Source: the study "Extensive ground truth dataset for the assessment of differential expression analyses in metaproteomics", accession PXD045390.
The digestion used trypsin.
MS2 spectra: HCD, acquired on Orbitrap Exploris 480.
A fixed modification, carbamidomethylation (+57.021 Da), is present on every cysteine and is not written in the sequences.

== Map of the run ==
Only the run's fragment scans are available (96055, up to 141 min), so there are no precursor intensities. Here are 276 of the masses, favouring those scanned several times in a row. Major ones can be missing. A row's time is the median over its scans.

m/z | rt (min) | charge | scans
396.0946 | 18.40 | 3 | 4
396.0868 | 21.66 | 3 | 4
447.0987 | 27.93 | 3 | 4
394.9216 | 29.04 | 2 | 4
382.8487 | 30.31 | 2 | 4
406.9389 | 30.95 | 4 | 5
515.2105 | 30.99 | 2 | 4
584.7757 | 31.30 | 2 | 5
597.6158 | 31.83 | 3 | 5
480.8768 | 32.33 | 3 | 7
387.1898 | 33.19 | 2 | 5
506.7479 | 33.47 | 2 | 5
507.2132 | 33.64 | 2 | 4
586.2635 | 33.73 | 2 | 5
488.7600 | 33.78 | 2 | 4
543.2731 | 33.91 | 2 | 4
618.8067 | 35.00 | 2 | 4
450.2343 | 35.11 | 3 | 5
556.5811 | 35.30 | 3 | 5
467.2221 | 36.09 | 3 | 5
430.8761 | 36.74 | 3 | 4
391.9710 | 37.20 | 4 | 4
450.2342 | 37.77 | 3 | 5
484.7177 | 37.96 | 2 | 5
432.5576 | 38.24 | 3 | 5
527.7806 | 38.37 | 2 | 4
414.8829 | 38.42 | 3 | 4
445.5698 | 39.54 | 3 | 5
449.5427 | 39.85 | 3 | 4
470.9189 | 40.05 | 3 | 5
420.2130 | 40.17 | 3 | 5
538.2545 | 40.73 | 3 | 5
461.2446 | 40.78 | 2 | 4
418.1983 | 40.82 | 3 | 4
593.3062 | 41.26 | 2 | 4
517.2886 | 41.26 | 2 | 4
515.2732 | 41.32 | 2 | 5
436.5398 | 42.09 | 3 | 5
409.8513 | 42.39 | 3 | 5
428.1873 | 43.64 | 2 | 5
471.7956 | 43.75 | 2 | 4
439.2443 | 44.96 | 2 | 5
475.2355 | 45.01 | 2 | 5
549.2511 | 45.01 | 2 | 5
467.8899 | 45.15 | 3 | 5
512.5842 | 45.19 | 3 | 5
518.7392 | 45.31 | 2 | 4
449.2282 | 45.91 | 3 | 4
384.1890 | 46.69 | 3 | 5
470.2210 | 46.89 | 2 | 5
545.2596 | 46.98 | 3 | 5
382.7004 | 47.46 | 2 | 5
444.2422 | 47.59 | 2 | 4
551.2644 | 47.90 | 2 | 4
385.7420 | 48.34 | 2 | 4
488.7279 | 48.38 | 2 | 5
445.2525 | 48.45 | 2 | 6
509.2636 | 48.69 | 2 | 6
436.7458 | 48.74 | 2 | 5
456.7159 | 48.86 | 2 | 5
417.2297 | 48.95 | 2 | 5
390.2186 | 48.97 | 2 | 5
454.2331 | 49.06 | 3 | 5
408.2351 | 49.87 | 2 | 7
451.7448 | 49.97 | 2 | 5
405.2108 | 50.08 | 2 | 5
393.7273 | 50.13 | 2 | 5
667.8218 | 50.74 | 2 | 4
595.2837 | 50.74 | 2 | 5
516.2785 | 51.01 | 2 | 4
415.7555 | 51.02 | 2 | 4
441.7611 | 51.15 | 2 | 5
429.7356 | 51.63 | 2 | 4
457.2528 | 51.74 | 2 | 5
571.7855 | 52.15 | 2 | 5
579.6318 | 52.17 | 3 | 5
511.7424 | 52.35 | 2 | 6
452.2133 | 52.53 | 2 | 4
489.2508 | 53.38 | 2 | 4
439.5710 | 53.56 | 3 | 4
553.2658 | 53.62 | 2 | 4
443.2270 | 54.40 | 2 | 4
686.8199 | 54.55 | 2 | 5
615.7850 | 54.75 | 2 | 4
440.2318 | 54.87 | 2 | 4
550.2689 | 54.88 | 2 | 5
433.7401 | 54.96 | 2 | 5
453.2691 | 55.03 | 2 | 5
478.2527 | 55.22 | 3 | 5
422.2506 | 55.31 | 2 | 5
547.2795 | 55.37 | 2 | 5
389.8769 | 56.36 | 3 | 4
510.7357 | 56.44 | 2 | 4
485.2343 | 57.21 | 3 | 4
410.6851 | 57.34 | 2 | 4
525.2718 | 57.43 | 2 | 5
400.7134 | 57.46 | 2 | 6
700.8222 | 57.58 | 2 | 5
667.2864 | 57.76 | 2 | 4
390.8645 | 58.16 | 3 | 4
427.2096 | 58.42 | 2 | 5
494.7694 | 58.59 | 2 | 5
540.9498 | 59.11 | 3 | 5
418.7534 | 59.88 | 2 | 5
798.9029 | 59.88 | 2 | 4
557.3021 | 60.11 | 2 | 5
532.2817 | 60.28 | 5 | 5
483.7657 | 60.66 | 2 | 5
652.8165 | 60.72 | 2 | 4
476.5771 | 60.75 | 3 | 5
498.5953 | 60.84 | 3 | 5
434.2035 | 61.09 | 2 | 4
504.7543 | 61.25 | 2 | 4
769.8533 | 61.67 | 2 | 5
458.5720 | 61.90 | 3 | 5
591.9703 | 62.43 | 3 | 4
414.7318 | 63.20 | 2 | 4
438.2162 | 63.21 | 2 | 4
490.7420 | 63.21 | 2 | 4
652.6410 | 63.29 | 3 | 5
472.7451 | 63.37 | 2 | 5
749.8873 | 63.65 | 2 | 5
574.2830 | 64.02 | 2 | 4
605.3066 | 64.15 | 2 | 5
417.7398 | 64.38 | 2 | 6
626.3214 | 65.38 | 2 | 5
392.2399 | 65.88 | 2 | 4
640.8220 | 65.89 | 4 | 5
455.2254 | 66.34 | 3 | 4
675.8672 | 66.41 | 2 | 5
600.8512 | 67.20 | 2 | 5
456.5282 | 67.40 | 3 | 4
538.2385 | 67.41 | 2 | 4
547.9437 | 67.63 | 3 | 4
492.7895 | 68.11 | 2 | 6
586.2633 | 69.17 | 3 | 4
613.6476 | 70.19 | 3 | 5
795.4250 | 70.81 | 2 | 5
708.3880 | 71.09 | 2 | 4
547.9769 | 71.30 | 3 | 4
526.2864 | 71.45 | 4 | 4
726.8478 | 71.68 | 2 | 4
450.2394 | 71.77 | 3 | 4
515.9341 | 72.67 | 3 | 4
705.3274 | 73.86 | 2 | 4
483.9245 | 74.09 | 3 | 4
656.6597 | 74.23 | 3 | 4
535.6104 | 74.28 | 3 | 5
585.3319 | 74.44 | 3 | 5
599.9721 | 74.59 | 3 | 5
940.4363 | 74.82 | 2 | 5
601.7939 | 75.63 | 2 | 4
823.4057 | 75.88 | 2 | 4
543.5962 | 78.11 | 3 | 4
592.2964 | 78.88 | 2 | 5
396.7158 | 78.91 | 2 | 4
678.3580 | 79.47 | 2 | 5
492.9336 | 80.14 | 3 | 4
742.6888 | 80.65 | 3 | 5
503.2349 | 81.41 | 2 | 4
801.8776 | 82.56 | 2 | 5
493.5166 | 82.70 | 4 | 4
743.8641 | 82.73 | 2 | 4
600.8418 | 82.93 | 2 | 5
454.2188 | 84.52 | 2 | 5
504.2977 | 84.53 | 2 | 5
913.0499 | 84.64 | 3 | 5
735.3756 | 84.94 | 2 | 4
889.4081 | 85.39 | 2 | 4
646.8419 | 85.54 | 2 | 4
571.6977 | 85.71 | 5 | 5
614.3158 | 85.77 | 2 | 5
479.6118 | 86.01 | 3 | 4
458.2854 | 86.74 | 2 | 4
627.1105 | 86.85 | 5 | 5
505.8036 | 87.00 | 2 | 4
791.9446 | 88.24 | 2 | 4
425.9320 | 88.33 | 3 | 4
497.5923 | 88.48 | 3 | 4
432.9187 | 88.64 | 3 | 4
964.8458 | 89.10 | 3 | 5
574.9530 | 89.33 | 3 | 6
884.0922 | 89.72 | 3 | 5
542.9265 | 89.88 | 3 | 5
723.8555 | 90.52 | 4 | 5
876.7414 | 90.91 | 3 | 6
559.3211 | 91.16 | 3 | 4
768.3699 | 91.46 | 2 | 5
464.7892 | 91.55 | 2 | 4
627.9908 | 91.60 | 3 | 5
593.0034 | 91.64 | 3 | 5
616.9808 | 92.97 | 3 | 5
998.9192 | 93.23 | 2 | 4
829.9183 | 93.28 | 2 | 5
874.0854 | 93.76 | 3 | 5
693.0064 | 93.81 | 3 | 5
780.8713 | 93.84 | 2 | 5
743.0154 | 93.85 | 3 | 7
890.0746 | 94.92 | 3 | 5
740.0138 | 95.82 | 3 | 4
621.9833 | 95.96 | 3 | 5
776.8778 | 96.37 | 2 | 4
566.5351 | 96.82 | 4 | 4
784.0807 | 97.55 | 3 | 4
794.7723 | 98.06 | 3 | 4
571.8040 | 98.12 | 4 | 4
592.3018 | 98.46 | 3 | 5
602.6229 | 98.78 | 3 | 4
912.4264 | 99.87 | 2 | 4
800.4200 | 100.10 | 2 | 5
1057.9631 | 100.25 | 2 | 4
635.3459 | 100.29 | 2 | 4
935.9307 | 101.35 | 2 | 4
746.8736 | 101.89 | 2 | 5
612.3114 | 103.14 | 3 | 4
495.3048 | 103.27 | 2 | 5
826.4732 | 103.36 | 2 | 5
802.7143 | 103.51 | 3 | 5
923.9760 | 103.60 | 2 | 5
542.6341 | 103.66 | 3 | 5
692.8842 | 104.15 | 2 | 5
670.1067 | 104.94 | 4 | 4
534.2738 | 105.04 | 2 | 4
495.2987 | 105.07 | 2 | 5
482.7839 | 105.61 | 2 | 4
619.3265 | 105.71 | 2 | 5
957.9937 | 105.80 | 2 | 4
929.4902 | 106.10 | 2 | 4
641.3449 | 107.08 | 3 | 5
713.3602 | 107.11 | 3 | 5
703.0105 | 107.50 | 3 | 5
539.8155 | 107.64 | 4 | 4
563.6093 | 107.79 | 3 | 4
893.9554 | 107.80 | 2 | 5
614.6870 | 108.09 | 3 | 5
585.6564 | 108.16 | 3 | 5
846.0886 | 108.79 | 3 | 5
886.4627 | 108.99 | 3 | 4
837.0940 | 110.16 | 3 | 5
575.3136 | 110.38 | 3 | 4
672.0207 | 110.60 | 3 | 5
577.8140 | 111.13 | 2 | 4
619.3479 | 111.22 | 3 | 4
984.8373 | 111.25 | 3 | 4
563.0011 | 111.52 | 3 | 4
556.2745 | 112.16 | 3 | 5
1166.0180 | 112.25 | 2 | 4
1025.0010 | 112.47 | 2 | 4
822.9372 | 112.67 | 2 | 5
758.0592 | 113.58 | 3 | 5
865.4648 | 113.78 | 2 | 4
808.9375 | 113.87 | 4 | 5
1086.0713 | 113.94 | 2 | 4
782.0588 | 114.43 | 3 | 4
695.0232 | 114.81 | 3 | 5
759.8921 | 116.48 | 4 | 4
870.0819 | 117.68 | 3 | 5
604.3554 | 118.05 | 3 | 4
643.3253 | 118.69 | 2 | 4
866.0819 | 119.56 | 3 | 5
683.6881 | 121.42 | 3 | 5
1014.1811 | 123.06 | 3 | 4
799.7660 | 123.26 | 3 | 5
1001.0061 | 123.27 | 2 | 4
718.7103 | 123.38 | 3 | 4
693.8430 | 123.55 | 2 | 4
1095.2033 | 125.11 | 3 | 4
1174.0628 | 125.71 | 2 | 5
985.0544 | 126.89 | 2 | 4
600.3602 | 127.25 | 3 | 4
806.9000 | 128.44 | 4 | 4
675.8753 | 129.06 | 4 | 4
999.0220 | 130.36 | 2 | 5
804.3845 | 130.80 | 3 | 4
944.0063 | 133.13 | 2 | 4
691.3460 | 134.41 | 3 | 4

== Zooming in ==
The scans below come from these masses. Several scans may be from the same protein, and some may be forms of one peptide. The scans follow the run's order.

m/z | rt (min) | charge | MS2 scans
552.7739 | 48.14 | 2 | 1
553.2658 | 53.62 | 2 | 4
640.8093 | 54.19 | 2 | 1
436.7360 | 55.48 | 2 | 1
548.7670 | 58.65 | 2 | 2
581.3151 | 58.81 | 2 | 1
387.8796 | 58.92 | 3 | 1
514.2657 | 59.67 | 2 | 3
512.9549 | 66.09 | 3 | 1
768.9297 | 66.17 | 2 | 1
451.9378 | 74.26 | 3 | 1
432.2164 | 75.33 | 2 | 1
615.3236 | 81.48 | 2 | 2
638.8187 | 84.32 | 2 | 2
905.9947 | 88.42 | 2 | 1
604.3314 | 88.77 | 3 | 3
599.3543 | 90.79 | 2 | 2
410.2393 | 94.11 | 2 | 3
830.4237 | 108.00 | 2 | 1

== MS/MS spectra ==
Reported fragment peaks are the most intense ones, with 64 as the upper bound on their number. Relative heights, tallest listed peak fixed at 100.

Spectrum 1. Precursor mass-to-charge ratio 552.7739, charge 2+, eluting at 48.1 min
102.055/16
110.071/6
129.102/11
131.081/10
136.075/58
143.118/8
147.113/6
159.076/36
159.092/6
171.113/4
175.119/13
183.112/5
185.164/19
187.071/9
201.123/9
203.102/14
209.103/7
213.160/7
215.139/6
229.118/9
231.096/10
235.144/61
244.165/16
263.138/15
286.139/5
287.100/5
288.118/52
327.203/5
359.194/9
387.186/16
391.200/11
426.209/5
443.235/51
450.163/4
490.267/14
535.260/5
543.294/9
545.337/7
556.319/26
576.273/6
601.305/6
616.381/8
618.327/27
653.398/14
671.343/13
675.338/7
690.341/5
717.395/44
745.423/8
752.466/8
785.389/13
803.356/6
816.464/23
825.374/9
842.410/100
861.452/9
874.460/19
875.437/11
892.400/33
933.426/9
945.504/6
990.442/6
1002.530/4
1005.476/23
Match: VYGNDLPNGR
Match confidence: 99%
Ions assigned: 175.119 y1, 443.235 y4, 556.319 y5, 671.343 y6, 785.389 y7, 842.410 y8, 1005.476 y9, 263.138 b2, 426.209 y4-NH3, 235.144 a2, 287.100 int. GND, 450.163 int. YGND, 136.075 Y immonium
Another precursor seems to contribute: TGEVVQVM[Oxidation]PK (2+, m/z 552.29): 147.113 y1, 159.076 b2, 244.165 y2, 288.118 b3, 387.186 b4, 391.200 y3, 490.267 y4, 618.327 y5, 717.395 y6, 816.464 y7, 945.504 y8, 1002.530 y9

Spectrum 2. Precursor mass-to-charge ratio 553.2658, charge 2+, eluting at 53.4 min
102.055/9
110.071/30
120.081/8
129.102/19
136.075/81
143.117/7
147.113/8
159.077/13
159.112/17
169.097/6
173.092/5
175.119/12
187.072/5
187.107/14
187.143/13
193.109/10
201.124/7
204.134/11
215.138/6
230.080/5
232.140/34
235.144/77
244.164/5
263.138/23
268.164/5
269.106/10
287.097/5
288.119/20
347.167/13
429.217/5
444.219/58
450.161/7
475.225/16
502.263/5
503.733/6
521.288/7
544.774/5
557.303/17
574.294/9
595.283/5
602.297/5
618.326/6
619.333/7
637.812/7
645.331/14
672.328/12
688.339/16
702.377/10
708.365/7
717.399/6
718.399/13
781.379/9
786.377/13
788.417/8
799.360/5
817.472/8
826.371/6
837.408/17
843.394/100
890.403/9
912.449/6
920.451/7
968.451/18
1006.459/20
Compared with scan 1, the neutral mass is about 0.98 Da heavier. The peaks in common include scan 1's b2 and y1. Moved by the same mass: scan 1's y4 to 444.219, y5 to 557.303, y6 to 672.328, y7 to 786.377, y8 to 843.394.
Match: VYGNDLPN[Deamidated]GR
Match confidence: 99%
Ions assigned: 175.119 y1, 232.140 y2, 347.167 y3, 444.219 y4, 557.303 y5, 672.328 y6, 786.377 y7, 843.394 y8, 1006.459 y9, 503.733 y9²⁺, 263.138 b2, 826.371 y8-NH3, 235.144 a2, 287.097 int. GND, 450.161 int. YGND, 136.075 Y immonium

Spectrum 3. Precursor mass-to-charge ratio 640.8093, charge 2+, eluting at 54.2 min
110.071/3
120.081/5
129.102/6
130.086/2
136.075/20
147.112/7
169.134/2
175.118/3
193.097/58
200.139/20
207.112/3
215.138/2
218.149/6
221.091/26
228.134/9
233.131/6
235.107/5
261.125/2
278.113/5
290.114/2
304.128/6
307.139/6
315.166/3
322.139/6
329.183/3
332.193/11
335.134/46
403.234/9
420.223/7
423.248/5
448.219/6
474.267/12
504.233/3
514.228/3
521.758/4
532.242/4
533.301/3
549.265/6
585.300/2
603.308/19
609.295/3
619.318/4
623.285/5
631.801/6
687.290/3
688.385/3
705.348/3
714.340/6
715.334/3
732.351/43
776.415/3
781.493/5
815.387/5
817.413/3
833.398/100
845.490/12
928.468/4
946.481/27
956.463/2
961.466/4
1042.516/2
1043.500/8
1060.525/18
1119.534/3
Match: GYNLTEEAANAK
Match confidence: 99%
Ions assigned: 147.112 y1, 218.149 y2, 332.193 y3, 474.267 y5, 603.308 y6, 732.351 y7, 833.398 y8, 946.481 y9, 1060.525 y10, 221.091 b2, 335.134 b3, 448.219 b4, 549.265 b5, 129.102 y1-H2O, 130.086 y1-NH3, 200.139 y2-H2O, 315.166 y3-NH3, 585.300 y6-H2O, 714.340 y7-H2O, 815.387 y8-H2O, 928.468 y9-H2O, 1042.516 y10-H2O, 1043.500 y10-NH3, 521.758 y10-H2O²⁺, 532.242 b5-NH3, 193.097 a2, 307.139 a3, 420.223 a4, 631.801 parent-H2O²⁺, 215.138 int. LT, 228.134 int. NL, 278.113 int. YN, 329.183 int. NLT, 136.075 Y immonium

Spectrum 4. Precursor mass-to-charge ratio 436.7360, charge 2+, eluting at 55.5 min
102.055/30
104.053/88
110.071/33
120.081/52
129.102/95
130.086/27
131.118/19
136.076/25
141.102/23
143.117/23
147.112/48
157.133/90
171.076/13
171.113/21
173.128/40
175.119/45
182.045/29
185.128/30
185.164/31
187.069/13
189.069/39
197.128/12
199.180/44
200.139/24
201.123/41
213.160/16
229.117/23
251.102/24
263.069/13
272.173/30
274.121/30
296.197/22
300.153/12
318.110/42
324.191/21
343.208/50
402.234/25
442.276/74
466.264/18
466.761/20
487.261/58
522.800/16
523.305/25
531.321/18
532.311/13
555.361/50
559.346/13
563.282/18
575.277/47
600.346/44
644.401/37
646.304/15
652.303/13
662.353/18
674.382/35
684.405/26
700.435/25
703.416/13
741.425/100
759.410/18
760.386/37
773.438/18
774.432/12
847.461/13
Match: MGELVAPR
Match confidence: 99%
Ions assigned: 175.119 y1, 272.173 y2, 343.208 y3, 442.276 y4, 555.361 y5, 684.405 y6, 741.425 y7, 189.069 b2, 318.110 b3, 300.153 int. GEL, 102.055 E immonium, 104.053 M immonium

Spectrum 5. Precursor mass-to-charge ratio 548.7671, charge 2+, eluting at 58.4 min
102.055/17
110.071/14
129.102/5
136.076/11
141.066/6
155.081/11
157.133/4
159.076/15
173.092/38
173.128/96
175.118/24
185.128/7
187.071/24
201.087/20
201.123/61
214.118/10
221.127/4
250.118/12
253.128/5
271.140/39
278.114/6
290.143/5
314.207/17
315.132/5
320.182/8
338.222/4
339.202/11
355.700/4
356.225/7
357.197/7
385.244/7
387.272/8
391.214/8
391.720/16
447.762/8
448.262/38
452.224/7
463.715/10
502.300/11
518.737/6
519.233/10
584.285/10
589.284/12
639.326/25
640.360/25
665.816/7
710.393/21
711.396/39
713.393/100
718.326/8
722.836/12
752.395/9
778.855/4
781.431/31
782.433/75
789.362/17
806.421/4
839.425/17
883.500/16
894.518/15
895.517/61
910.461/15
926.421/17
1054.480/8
Match: GEASLSDVYR
Match confidence: 90%
Ions assigned: 175.118 y1, 752.395 y6, 839.425 y7, 910.461 y8, 187.071 b2, 159.076 a2, 102.055 E immonium, 136.076 Y immonium
Another precursor seems to contribute: SIIAAHDVLR (2+, m/z 547.82): 201.123 b2, 314.207 b3, 385.244 b4, 387.272 y3, 502.300 y4, 710.393 y6, 781.431 y7, 894.518 y8

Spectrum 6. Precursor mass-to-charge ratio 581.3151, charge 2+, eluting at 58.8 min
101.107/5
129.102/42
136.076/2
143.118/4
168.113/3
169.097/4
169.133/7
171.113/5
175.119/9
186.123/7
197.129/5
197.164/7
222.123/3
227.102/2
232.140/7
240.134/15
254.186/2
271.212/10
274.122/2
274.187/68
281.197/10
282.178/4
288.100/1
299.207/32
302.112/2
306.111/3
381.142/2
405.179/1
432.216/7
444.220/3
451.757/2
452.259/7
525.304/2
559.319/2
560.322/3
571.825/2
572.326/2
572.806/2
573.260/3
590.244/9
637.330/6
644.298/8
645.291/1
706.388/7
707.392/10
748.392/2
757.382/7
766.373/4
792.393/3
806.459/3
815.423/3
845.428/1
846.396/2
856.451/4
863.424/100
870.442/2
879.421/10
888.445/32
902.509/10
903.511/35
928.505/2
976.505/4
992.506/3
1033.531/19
Match: KGIPETFDVR
Match confidence: 99%
Ions assigned: 175.119 y1, 274.187 y2, 637.330 y5, 766.373 y6, 863.424 y7, 432.216 y7²⁺, 976.505 y8, 1033.531 y9, 186.123 b2, 299.207 b3, 525.304 b5, 888.445 b8, 846.396 y7-NH3, 168.113 b2-H2O, 169.097 b2-NH3, 281.197 b3-H2O, 282.178 b3-NH3, 870.442 b8-H2O, 101.107 a1, 271.212 a3, 572.806 parent-NH3²⁺, 143.118 int. GI-CO, 171.113 int. GI, 227.102 int. PE, 590.244 int. PETFD
Another precursor seems to contribute: GTM[Oxidation]VLAEPDGR (2+, m/z 581.28): 232.140 y2, 306.111 b3, 405.179 b4, 444.220 y4, 573.260 y5, 644.298 y6, 757.382 y7, 856.451 y8

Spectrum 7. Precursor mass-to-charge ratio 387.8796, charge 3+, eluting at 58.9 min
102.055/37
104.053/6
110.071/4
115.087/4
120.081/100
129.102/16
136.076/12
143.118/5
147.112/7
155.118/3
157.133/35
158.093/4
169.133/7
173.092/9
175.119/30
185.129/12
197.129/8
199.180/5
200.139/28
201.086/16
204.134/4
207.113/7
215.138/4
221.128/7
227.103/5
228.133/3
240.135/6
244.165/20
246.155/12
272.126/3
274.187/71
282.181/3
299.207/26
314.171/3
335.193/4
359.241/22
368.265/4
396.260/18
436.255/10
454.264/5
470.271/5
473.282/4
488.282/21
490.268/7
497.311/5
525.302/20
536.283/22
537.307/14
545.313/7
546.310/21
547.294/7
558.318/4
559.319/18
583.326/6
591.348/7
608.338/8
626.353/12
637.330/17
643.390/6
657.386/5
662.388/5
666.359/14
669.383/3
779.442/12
Same neutral mass as scan 6, in a different charge state and at about the same time. Recurring here: scan 6's b3, b5, y1, y2 and y5.
Match: KGIPETFDVR
Match confidence: 99%
Ions assigned: 175.119 y1, 274.187 y2, 536.283 y4, 637.330 y5, 299.207 b3, 396.260 b4, 525.302 b5, 626.353 b6, 158.093 y1-NH3, 282.181 b3-NH3, 608.338 b6-H2O, 368.265 a4, 497.311 a5, 102.055 E immonium, 120.081 F immonium

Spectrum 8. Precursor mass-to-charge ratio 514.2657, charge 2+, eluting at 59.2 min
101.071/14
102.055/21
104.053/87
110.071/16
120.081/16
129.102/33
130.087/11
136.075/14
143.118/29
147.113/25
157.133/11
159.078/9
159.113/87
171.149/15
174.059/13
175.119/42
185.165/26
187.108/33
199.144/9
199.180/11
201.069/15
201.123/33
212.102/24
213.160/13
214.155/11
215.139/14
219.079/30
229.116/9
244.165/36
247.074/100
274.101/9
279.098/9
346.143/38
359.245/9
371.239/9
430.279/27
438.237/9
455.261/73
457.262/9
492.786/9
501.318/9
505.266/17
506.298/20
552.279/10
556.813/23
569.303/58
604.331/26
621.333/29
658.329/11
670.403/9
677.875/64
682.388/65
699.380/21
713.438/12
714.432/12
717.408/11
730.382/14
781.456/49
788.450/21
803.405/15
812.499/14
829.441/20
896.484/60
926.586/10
Match: MDVLNPNPK
Match confidence: 99%
Ions assigned: 147.113 y1, 244.165 y2, 455.261 y4, 569.303 y5, 682.388 y6, 781.456 y7, 896.484 y8, 247.074 b2, 346.143 b3, 129.102 y1-H2O, 130.087 y1-NH3, 438.237 y4-NH3, 552.279 y5-NH3, 219.079 a2, 185.165 int. VL-CO, 212.102 int. NP, 213.160 int. VL, 104.053 M immonium

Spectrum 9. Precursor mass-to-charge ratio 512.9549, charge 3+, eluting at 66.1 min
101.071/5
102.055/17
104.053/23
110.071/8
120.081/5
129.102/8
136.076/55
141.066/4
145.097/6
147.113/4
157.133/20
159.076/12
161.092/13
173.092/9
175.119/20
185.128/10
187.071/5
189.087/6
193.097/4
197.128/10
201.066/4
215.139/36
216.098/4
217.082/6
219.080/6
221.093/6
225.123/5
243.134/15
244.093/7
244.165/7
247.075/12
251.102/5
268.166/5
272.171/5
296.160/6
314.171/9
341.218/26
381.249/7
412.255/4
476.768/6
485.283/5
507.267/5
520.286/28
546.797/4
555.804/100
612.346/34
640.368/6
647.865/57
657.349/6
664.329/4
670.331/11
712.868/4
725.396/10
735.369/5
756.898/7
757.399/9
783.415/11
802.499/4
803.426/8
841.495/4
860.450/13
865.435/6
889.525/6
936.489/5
Match: ELAIASARPIAPGDR
Match confidence: 99%
Ions assigned: 175.119 y1, 725.396 y7, 476.768 y9²⁺, 520.286 y10²⁺, 555.804 y11²⁺, 612.346 y12²⁺, 647.865 y13²⁺, 243.134 b2, 314.171 b3, 546.797 y11-H2O²⁺, 225.123 b2-H2O, 296.160 b3-H2O, 102.055 a1, 215.139 a2, 141.066 int. AS-H2O, 157.133 int. LA-CO, 159.076 int. AS, 185.128 int. LA

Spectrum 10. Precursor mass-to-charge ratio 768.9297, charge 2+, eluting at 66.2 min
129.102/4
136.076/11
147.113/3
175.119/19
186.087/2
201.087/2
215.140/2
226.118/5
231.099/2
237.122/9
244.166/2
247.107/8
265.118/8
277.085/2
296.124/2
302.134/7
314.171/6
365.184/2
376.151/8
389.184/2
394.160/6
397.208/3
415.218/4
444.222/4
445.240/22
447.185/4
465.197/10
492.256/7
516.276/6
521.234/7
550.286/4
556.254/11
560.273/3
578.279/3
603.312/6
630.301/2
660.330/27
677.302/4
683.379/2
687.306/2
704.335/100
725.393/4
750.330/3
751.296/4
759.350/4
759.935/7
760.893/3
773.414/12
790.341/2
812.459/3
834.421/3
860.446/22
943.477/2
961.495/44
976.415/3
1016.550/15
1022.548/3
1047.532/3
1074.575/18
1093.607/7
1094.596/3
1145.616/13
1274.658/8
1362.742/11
The same neutral mass as scan 9, at another charge and at about the same time. Shared peaks include scan 9's b3, y1 and y7.
Match: ELAIASARPIAPGDR
Match confidence: 90%
Ions assigned: 175.119 y1, 444.222 y4, 725.393 y7, 314.171 b3, 812.459 b8, 1362.742 b14, 1022.548 y10-NH3, 215.140 a2
Another precursor seems to contribute: YTEALTSIGSAPNSK (2+, m/z 769.89): 147.113 y1, 265.118 b2, 394.160 b3, 445.240 y4, 465.197 b4, 516.276 y5, 578.279 b5, 603.312 y6, 660.330 y7, 773.414 y8, 860.446 y9, 961.495 y10, 1074.575 y11, 1145.616 y12, 1274.658 y13

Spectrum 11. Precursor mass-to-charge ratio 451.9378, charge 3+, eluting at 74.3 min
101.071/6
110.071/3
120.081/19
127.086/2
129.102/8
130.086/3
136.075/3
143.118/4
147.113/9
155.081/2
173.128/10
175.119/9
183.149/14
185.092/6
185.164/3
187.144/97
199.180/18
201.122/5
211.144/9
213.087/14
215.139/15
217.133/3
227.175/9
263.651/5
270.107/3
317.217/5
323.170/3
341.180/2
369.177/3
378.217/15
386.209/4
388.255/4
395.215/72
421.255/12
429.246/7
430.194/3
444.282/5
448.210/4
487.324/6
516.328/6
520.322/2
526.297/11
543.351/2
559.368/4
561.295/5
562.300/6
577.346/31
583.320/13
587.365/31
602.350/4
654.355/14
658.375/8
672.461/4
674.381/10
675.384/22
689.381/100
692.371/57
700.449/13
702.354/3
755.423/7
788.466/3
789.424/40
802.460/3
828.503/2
Match: RFLVAIAGPPGAGK
Match confidence: 99%
Ions assigned: 147.113 y1, 429.246 y5, 526.297 y6, 263.651 y6²⁺, 583.320 y7, 654.355 y8, 516.328 b4, 587.365 b5, 700.449 b6, 828.503 b8, 129.102 y1-H2O, 130.086 y1-NH3, 559.368 a5, 120.081 F immonium

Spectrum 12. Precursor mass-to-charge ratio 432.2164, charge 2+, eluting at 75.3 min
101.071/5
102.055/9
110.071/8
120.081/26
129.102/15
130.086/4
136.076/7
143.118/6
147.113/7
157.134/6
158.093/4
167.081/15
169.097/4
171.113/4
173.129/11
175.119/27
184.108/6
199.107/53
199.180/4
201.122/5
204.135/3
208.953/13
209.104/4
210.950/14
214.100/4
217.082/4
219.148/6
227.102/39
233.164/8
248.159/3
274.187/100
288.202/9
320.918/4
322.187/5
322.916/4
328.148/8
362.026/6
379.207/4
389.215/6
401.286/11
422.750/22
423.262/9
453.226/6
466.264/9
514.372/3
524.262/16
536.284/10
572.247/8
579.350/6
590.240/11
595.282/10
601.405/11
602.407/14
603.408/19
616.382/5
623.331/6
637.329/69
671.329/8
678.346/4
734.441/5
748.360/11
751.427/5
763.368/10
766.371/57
Relative to scan 6, this peptide measures about 298.20 Da lighter. Shared peaks include scan 6's y1, y2, y5 and y6. Shifted by that mass: that scan's b5 to 227.102 (b2 here), b8 to 590.240 (b5 here).
Match: PETFDVR
Match confidence: 99%
Ions assigned: 175.119 y1, 274.187 y2, 389.215 y3, 536.284 y4, 637.329 y5, 766.371 y6, 227.102 b2, 328.148 b3, 590.240 b5, 158.093 y1-NH3, 748.360 y6-H2O, 199.107 a2, 102.055 E immonium, 120.081 F immonium

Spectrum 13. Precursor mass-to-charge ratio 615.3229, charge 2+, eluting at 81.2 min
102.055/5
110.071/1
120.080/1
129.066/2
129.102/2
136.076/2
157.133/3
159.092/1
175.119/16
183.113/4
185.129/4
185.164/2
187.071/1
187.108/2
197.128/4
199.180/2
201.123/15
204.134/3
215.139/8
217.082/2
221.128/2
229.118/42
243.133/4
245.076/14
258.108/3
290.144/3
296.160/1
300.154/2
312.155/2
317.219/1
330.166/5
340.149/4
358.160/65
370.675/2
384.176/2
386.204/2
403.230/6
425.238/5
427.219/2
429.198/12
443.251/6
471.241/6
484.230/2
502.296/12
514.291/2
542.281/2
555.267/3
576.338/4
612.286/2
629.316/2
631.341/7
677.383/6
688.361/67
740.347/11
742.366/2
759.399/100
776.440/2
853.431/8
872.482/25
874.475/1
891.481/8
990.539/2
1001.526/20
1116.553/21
Match: IDEIAGEVLDR
Match confidence: 99%
Ions assigned: 175.119 y1, 290.144 y2, 403.230 y3, 502.296 y4, 631.341 y5, 688.361 y6, 759.399 y7, 872.482 y8, 1001.526 y9, 1116.553 y10, 229.118 b2, 358.160 b3, 471.241 b4, 542.281 b5, 386.204 y3-NH3, 742.366 y7-NH3, 340.149 b3-H2O, 201.123 a2, 330.166 a3, 443.251 a4, 157.133 int. IA-CO, 185.129 int. IA, 187.071 int. GE, 215.139 int. EI-CO, 217.082 int. DE-CO, 243.133 int. EI, 245.076 int. DE, 258.108 int. AGE, 429.198 int. DEIA, 102.055 E immonium
Another precursor seems to contribute: AGHFAAGQLVDVTGTTIGK (3+, m/z 615.00): 129.066 b2, 204.134 y2, 317.219 y3, 484.230 b5, 555.267 b6, 576.338 y6, 612.286 b7, 677.383 y7, 740.347 b8, 853.431 b9, 891.481 y9, 990.539 y10

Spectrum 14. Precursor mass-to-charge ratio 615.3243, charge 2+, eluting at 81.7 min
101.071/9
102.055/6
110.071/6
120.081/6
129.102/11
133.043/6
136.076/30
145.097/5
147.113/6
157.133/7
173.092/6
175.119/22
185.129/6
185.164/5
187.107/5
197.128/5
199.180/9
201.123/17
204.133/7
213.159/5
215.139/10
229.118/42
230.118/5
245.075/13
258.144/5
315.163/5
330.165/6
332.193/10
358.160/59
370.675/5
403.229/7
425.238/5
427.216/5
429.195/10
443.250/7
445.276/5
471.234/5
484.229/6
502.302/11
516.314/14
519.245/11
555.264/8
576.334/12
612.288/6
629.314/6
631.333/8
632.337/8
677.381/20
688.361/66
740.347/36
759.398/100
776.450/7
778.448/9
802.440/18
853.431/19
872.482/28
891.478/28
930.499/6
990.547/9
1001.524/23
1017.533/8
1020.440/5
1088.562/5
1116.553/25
The same precursor as scan 13. Recurring here: that scan's y3, y4, y5, y6, y7, y8, y9 and y10.
Match: IDEIAGEVLDR
Match confidence: 99%
Ions assigned: 175.119 y1, 403.229 y3, 502.302 y4, 631.333 y5, 688.361 y6, 759.398 y7, 872.482 y8, 1001.524 y9, 1116.553 y10, 229.118 b2, 358.160 b3, 201.123 a2, 330.165 a3, 157.133 int. IA-CO, 185.129 int. IA, 185.164 int. VL-CO, 213.159 int. VL, 245.075 int. DE, 429.195 int. DEIA, 102.055 E immonium
Another precursor seems to contribute: AGHFAAGQLVDVTGTTIGK (3+, m/z 614.99): 147.113 y1, 204.133 y2, 484.229 b5, 555.264 b6, 576.334 y6, 612.288 b7, 677.381 y7, 740.347 b8, 776.450 y8, 853.431 b9, 891.478 y9, 990.547 y10

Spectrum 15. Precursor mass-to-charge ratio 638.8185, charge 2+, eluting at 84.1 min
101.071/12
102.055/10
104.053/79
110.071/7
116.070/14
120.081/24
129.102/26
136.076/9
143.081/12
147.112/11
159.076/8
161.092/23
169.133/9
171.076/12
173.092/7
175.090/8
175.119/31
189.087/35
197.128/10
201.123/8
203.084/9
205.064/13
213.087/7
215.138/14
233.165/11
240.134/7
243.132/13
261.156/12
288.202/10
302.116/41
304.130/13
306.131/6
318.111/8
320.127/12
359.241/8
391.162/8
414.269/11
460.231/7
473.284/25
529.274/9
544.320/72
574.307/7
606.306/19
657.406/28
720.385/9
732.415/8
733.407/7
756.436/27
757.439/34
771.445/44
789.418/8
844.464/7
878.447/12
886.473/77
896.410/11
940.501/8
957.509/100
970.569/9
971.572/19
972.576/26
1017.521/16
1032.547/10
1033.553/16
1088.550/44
Match: STMADNLANALR
Match confidence: 99%
Ions assigned: 175.119 y1, 288.202 y2, 359.241 y3, 473.284 y4, 544.320 y5, 657.406 y6, 771.445 y7, 886.473 y8, 957.509 y9, 1088.550 y10, 189.087 b2, 320.127 b3, 391.162 b4, 171.076 b2-H2O, 302.116 b3-H2O, 161.092 a2, 175.090 int. MA-CO, 203.084 int. MA, 304.130 int. TMA, 318.111 int. MAD, 104.053 M immonium

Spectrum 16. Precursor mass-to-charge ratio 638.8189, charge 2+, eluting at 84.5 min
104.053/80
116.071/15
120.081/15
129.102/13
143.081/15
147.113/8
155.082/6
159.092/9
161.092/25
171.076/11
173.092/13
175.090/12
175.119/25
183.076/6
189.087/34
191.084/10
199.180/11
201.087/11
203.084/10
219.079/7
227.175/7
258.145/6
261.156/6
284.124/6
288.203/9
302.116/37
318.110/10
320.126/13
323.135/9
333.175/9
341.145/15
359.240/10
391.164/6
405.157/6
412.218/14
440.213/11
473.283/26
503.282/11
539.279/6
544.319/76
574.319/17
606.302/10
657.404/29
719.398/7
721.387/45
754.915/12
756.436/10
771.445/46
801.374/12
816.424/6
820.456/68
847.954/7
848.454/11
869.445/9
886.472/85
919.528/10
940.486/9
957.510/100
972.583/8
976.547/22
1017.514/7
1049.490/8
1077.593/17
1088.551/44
The same precursor as scan 15 and at about the same time. Recurring here: scan 15's y3, y4, y5, y6, y7, y8, y9 and y10.
Match: STMADNLANALR
Match confidence: 99%
Ions assigned: 175.119 y1, 288.203 y2, 359.240 y3, 473.283 y4, 544.319 y5, 657.404 y6, 771.445 y7, 886.472 y8, 957.510 y9, 1088.551 y10, 189.087 b2, 320.126 b3, 391.164 b4, 869.445 y8-NH3, 940.486 y9-NH3, 171.076 b2-H2O, 302.116 b3-H2O, 161.092 a2, 175.090 int. MA-CO, 203.084 int. MA, 318.110 int. MAD, 104.053 M immonium
Another precursor seems to contribute: EATGVVFAGIADK (2+, m/z 639.34): 147.113 y1, 201.087 b2, 333.175 y3, 503.282 y5, 574.319 y6, 721.387 y7, 820.456 y8, 919.528 y9, 976.547 y10, 1077.593 y11

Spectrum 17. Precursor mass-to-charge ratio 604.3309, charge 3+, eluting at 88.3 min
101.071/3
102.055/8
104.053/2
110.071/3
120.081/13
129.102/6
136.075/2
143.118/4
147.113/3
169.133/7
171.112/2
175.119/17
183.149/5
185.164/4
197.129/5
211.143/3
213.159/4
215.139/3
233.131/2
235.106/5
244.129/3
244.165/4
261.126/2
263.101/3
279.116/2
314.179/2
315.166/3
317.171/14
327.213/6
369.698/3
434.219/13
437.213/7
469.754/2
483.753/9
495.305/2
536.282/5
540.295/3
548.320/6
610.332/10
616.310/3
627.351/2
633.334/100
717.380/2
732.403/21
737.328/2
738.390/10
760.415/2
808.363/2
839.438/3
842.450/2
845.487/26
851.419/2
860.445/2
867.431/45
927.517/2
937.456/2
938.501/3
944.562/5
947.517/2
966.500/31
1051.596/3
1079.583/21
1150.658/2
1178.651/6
Match: AVRPADQEVLVPVFDR
Match confidence: 99%
Ions assigned: 175.119 y1, 437.213 y3, 536.282 y4, 633.334 y5, 317.171 y5²⁺, 732.403 y6, 845.487 y7, 944.562 y8, 171.112 b2, 327.213 b3, 495.305 b5, 610.332 b6, 738.390 b7, 369.698 b7²⁺, 867.431 b8, 434.219 b8²⁺, 966.500 b9, 483.753 b9²⁺, 1079.583 b10, 540.295 b10²⁺, 1178.651 b11, 616.310 y5-NH3, 143.118 a2, 839.438 a8, 938.501 a9, 1150.658 a11, 169.133 int. VP-CO, 185.164 int. VL-CO, 197.129 int. VP, 213.159 int. VL, 235.106 int. FD-CO, 263.101 int. FD, 101.071 Q immonium, 102.055 E immonium, 120.081 F immonium

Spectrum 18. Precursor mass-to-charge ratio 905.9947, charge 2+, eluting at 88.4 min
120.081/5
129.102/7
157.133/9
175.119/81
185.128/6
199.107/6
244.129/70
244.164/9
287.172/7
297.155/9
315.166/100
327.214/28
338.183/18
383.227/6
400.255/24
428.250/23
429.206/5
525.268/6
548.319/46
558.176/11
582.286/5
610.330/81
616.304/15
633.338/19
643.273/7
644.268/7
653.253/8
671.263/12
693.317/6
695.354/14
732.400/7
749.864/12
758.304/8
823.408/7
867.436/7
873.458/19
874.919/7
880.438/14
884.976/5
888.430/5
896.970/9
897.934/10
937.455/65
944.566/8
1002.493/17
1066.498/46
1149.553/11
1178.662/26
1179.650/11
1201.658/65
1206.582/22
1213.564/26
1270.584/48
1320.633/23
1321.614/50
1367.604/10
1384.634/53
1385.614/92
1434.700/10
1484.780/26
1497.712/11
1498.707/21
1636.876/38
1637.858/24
The same neutral mass as scan 17, at another charge and at about the same time. Shared peaks include that scan's b3, b6, b8, b11, y1, y5, y6 and y8.
Match: AVRPADQEVLVPVFDR
Match confidence: 90%
Ions assigned: 175.119 y1, 633.338 y5, 732.400 y6, 944.566 y8, 1201.658 y10, 1484.780 y13, 327.214 b3, 610.330 b6, 867.436 b8, 1178.662 b11, 1636.876 b15, 616.304 y5-NH3, 120.081 F immonium

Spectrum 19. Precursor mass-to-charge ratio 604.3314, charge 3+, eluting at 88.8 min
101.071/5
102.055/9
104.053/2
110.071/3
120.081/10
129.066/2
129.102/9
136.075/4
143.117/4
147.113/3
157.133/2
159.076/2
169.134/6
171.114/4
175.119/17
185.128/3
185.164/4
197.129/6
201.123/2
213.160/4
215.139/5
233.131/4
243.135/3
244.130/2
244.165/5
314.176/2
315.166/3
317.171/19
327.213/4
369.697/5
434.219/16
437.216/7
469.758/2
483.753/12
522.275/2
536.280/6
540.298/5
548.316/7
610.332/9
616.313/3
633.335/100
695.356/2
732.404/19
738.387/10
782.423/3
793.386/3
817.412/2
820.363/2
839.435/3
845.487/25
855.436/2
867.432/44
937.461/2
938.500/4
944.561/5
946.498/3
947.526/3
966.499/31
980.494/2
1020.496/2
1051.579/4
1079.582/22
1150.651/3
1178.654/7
Same precursor as scan 17 and at about the same time. Shared peaks include scan 17's y1, y3, y4, y5, y5²⁺, y6, y7 and y8.
Match: AVRPADQEVLVPVFDR
Match confidence: 99%
Ions assigned: 175.119 y1, 437.216 y3, 536.280 y4, 633.335 y5, 317.171 y5²⁺, 732.404 y6, 845.487 y7, 944.561 y8, 171.114 b2, 327.213 b3, 610.332 b6, 738.387 b7, 369.697 b7²⁺, 867.432 b8, 434.219 b8²⁺, 966.499 b9, 483.753 b9²⁺, 1079.582 b10, 540.298 b10²⁺, 1178.654 b11, 616.313 y5-NH3, 143.117 a2, 839.435 a8, 938.500 a9, 1150.651 a11, 169.134 int. VP-CO, 185.164 int. VL-CO, 197.129 int. VP, 213.160 int. VL, 101.071 Q immonium, 102.055 E immonium, 120.081 F immonium

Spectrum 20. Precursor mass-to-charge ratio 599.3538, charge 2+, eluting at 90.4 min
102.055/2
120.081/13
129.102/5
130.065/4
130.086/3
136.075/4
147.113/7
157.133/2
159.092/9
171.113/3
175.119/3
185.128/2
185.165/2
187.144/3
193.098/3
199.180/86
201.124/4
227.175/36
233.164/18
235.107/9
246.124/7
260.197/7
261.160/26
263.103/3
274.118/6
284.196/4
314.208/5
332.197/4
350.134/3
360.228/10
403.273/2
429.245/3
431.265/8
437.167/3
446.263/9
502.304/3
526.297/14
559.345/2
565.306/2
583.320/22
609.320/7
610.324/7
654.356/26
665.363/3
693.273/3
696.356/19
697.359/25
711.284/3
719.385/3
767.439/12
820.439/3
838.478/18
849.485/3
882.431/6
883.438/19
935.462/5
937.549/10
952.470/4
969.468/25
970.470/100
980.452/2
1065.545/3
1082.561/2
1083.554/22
Relative to scan 11, the neutral mass is about 156.10 Da lighter. Recurring here: scan 11's y1, y5, y6, y7 and y8. Moved by the same mass: scan 11's b4 to 360.228 (b3 here), b5 to 431.265 (b4 here).
Match: FLVAIAGPPGAGK
Match confidence: 99%
Ions assigned: 147.113 y1, 332.197 y4, 429.245 y5, 526.297 y6, 583.320 y7, 654.356 y8, 767.439 y9, 838.478 y10, 937.549 y11, 261.160 b2, 360.228 b3, 431.265 b4, 129.102 y1-H2O, 130.086 y1-NH3, 233.164 a2, 403.273 a4, 284.196 int. LVA, 120.081 F immonium
Another precursor seems to contribute: ILSWSYGEIK (2+, m/z 598.32): 227.175 b2, 260.197 y2, 314.208 b3, 446.263 y4, 609.320 y5, 696.356 y6, 882.431 y7, 969.468 y8

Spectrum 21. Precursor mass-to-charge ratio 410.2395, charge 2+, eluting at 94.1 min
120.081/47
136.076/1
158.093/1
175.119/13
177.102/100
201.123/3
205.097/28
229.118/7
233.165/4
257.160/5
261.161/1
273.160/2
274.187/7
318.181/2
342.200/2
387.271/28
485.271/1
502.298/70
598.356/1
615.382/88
Match: GFLDIVR
Match confidence: 85%
Alternative assignments: something else (15%)
Ions assigned: 175.119 y1, 274.187 y2, 387.271 y3, 502.298 y4, 615.382 y5, 205.097 b2, 318.181 b3, 158.093 y1-NH3, 257.160 y2-NH3, 485.271 y4-NH3, 598.356 y5-NH3, 177.102 a2, 201.123 int. LD-CO, 229.118 int. LD, 233.165 int. FL-CO, 261.161 int. FL, 342.200 int. LDI, 120.081 F immonium

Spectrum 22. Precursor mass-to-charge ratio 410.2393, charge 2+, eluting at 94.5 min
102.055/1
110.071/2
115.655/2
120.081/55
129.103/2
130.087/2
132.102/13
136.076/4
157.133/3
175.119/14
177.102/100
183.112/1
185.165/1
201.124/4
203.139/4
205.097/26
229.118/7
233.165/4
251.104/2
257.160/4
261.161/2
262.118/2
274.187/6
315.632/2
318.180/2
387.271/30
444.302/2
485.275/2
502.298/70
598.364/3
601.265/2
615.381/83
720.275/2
Same precursor as scan 21 and at about the same time. Shared peaks include scan 21's b2, b3, y1, y2, y3, y4 and y5.
Match: GFLDIVR
Match confidence: 85%
Alternative assignments: something else (15%)
Ions assigned: 175.119 y1, 274.187 y2, 387.271 y3, 502.298 y4, 615.381 y5, 205.097 b2, 318.180 b3, 257.160 y2-NH3, 485.275 y4-NH3, 177.102 a2, 201.124 int. LD-CO, 229.118 int. LD, 233.165 int. FL-CO, 261.161 int. FL, 120.081 F immonium

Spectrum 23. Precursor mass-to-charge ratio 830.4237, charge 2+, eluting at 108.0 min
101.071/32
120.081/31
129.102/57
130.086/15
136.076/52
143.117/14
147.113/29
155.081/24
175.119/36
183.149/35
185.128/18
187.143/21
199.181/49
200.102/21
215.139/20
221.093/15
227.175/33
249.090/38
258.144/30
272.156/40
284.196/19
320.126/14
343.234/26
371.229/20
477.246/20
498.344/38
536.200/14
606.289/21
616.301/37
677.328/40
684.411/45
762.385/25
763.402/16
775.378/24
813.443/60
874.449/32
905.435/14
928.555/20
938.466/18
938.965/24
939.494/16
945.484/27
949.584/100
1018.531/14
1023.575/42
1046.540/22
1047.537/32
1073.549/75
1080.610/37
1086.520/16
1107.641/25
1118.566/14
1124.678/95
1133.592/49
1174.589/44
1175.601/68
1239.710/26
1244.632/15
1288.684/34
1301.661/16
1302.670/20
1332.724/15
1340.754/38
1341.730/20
Match: unassigned

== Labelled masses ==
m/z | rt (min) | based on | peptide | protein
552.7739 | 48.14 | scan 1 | VYGNDLPNGR | Nucleoside triphosphate hydrolase (Q1MM17)
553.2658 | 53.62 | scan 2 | VYGNDLPN[Deamidated]GR | Nucleoside triphosphate hydrolase (Q1MM17)
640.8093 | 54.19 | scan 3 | GYNLTEEAANAK | Nucleoside triphosphate hydrolase (Q1MM17)
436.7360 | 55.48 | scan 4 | MGELVAPR | mntH
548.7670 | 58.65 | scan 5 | GEASLSDVYR | mntH
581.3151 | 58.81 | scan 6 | KGIPETFDVR | Nucleoside triphosphate hydrolase (Q1MM17)
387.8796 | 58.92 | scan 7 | KGIPETFDVR | Nucleoside triphosphate hydrolase (Q1MM17)
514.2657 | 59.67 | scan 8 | MDVLNPNPK | mntH
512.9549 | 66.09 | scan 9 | ELAIASARPIAPGDR | Nucleoside triphosphate hydrolase (Q1MM17)
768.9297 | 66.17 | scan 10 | ELAIASARPIAPGDR | Nucleoside triphosphate hydrolase (Q1MM17)
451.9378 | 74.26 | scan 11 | RFLVAIAGPPGAGK | Nucleoside triphosphate hydrolase (Q1MM17)
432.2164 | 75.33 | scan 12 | PETFDVR | Nucleoside triphosphate hydrolase (Q1MM17)
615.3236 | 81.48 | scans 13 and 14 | IDEIAGEVLDR | Nucleoside triphosphate hydrolase (Q1MM17)
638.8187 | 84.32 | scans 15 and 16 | STMADNLANALR | Nucleoside triphosphate hydrolase (Q1MM17)
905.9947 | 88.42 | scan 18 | AVRPADQEVLVPVFDR | Nucleoside triphosphate hydrolase (Q1MM17)
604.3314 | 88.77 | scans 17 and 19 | AVRPADQEVLVPVFDR | Nucleoside triphosphate hydrolase (Q1MM17)
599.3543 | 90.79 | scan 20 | FLVAIAGPPGAGK | Nucleoside triphosphate hydrolase (Q1MM17)
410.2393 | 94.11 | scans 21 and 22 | GFLDIVR | Nucleoside triphosphate hydrolase (Q1MM17)
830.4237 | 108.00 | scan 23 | unassigned | -

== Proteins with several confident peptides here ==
- Scans 1, 2, 3, 6, 7, 9, 10, 11, 12, 13, 14, 15, 16, 17, 18, 19, 20, 21 and 22: 11 peptides of Nucleoside triphosphate hydrolase (RL0492, Q1MM17, Rhizobium johnstonii). These scans cover residues 5-15, 21-46, 76-108, 111-125 and 171-192 of its 210 residues.
- Scans 4, 5 and 8: 3 peptides of Divalent metal cation transporter MntH (mntH, Q1MKR7, Rhizobium johnstonii). These scans cover residues 1-9, 17-26 and 412-419 of its 446 residues.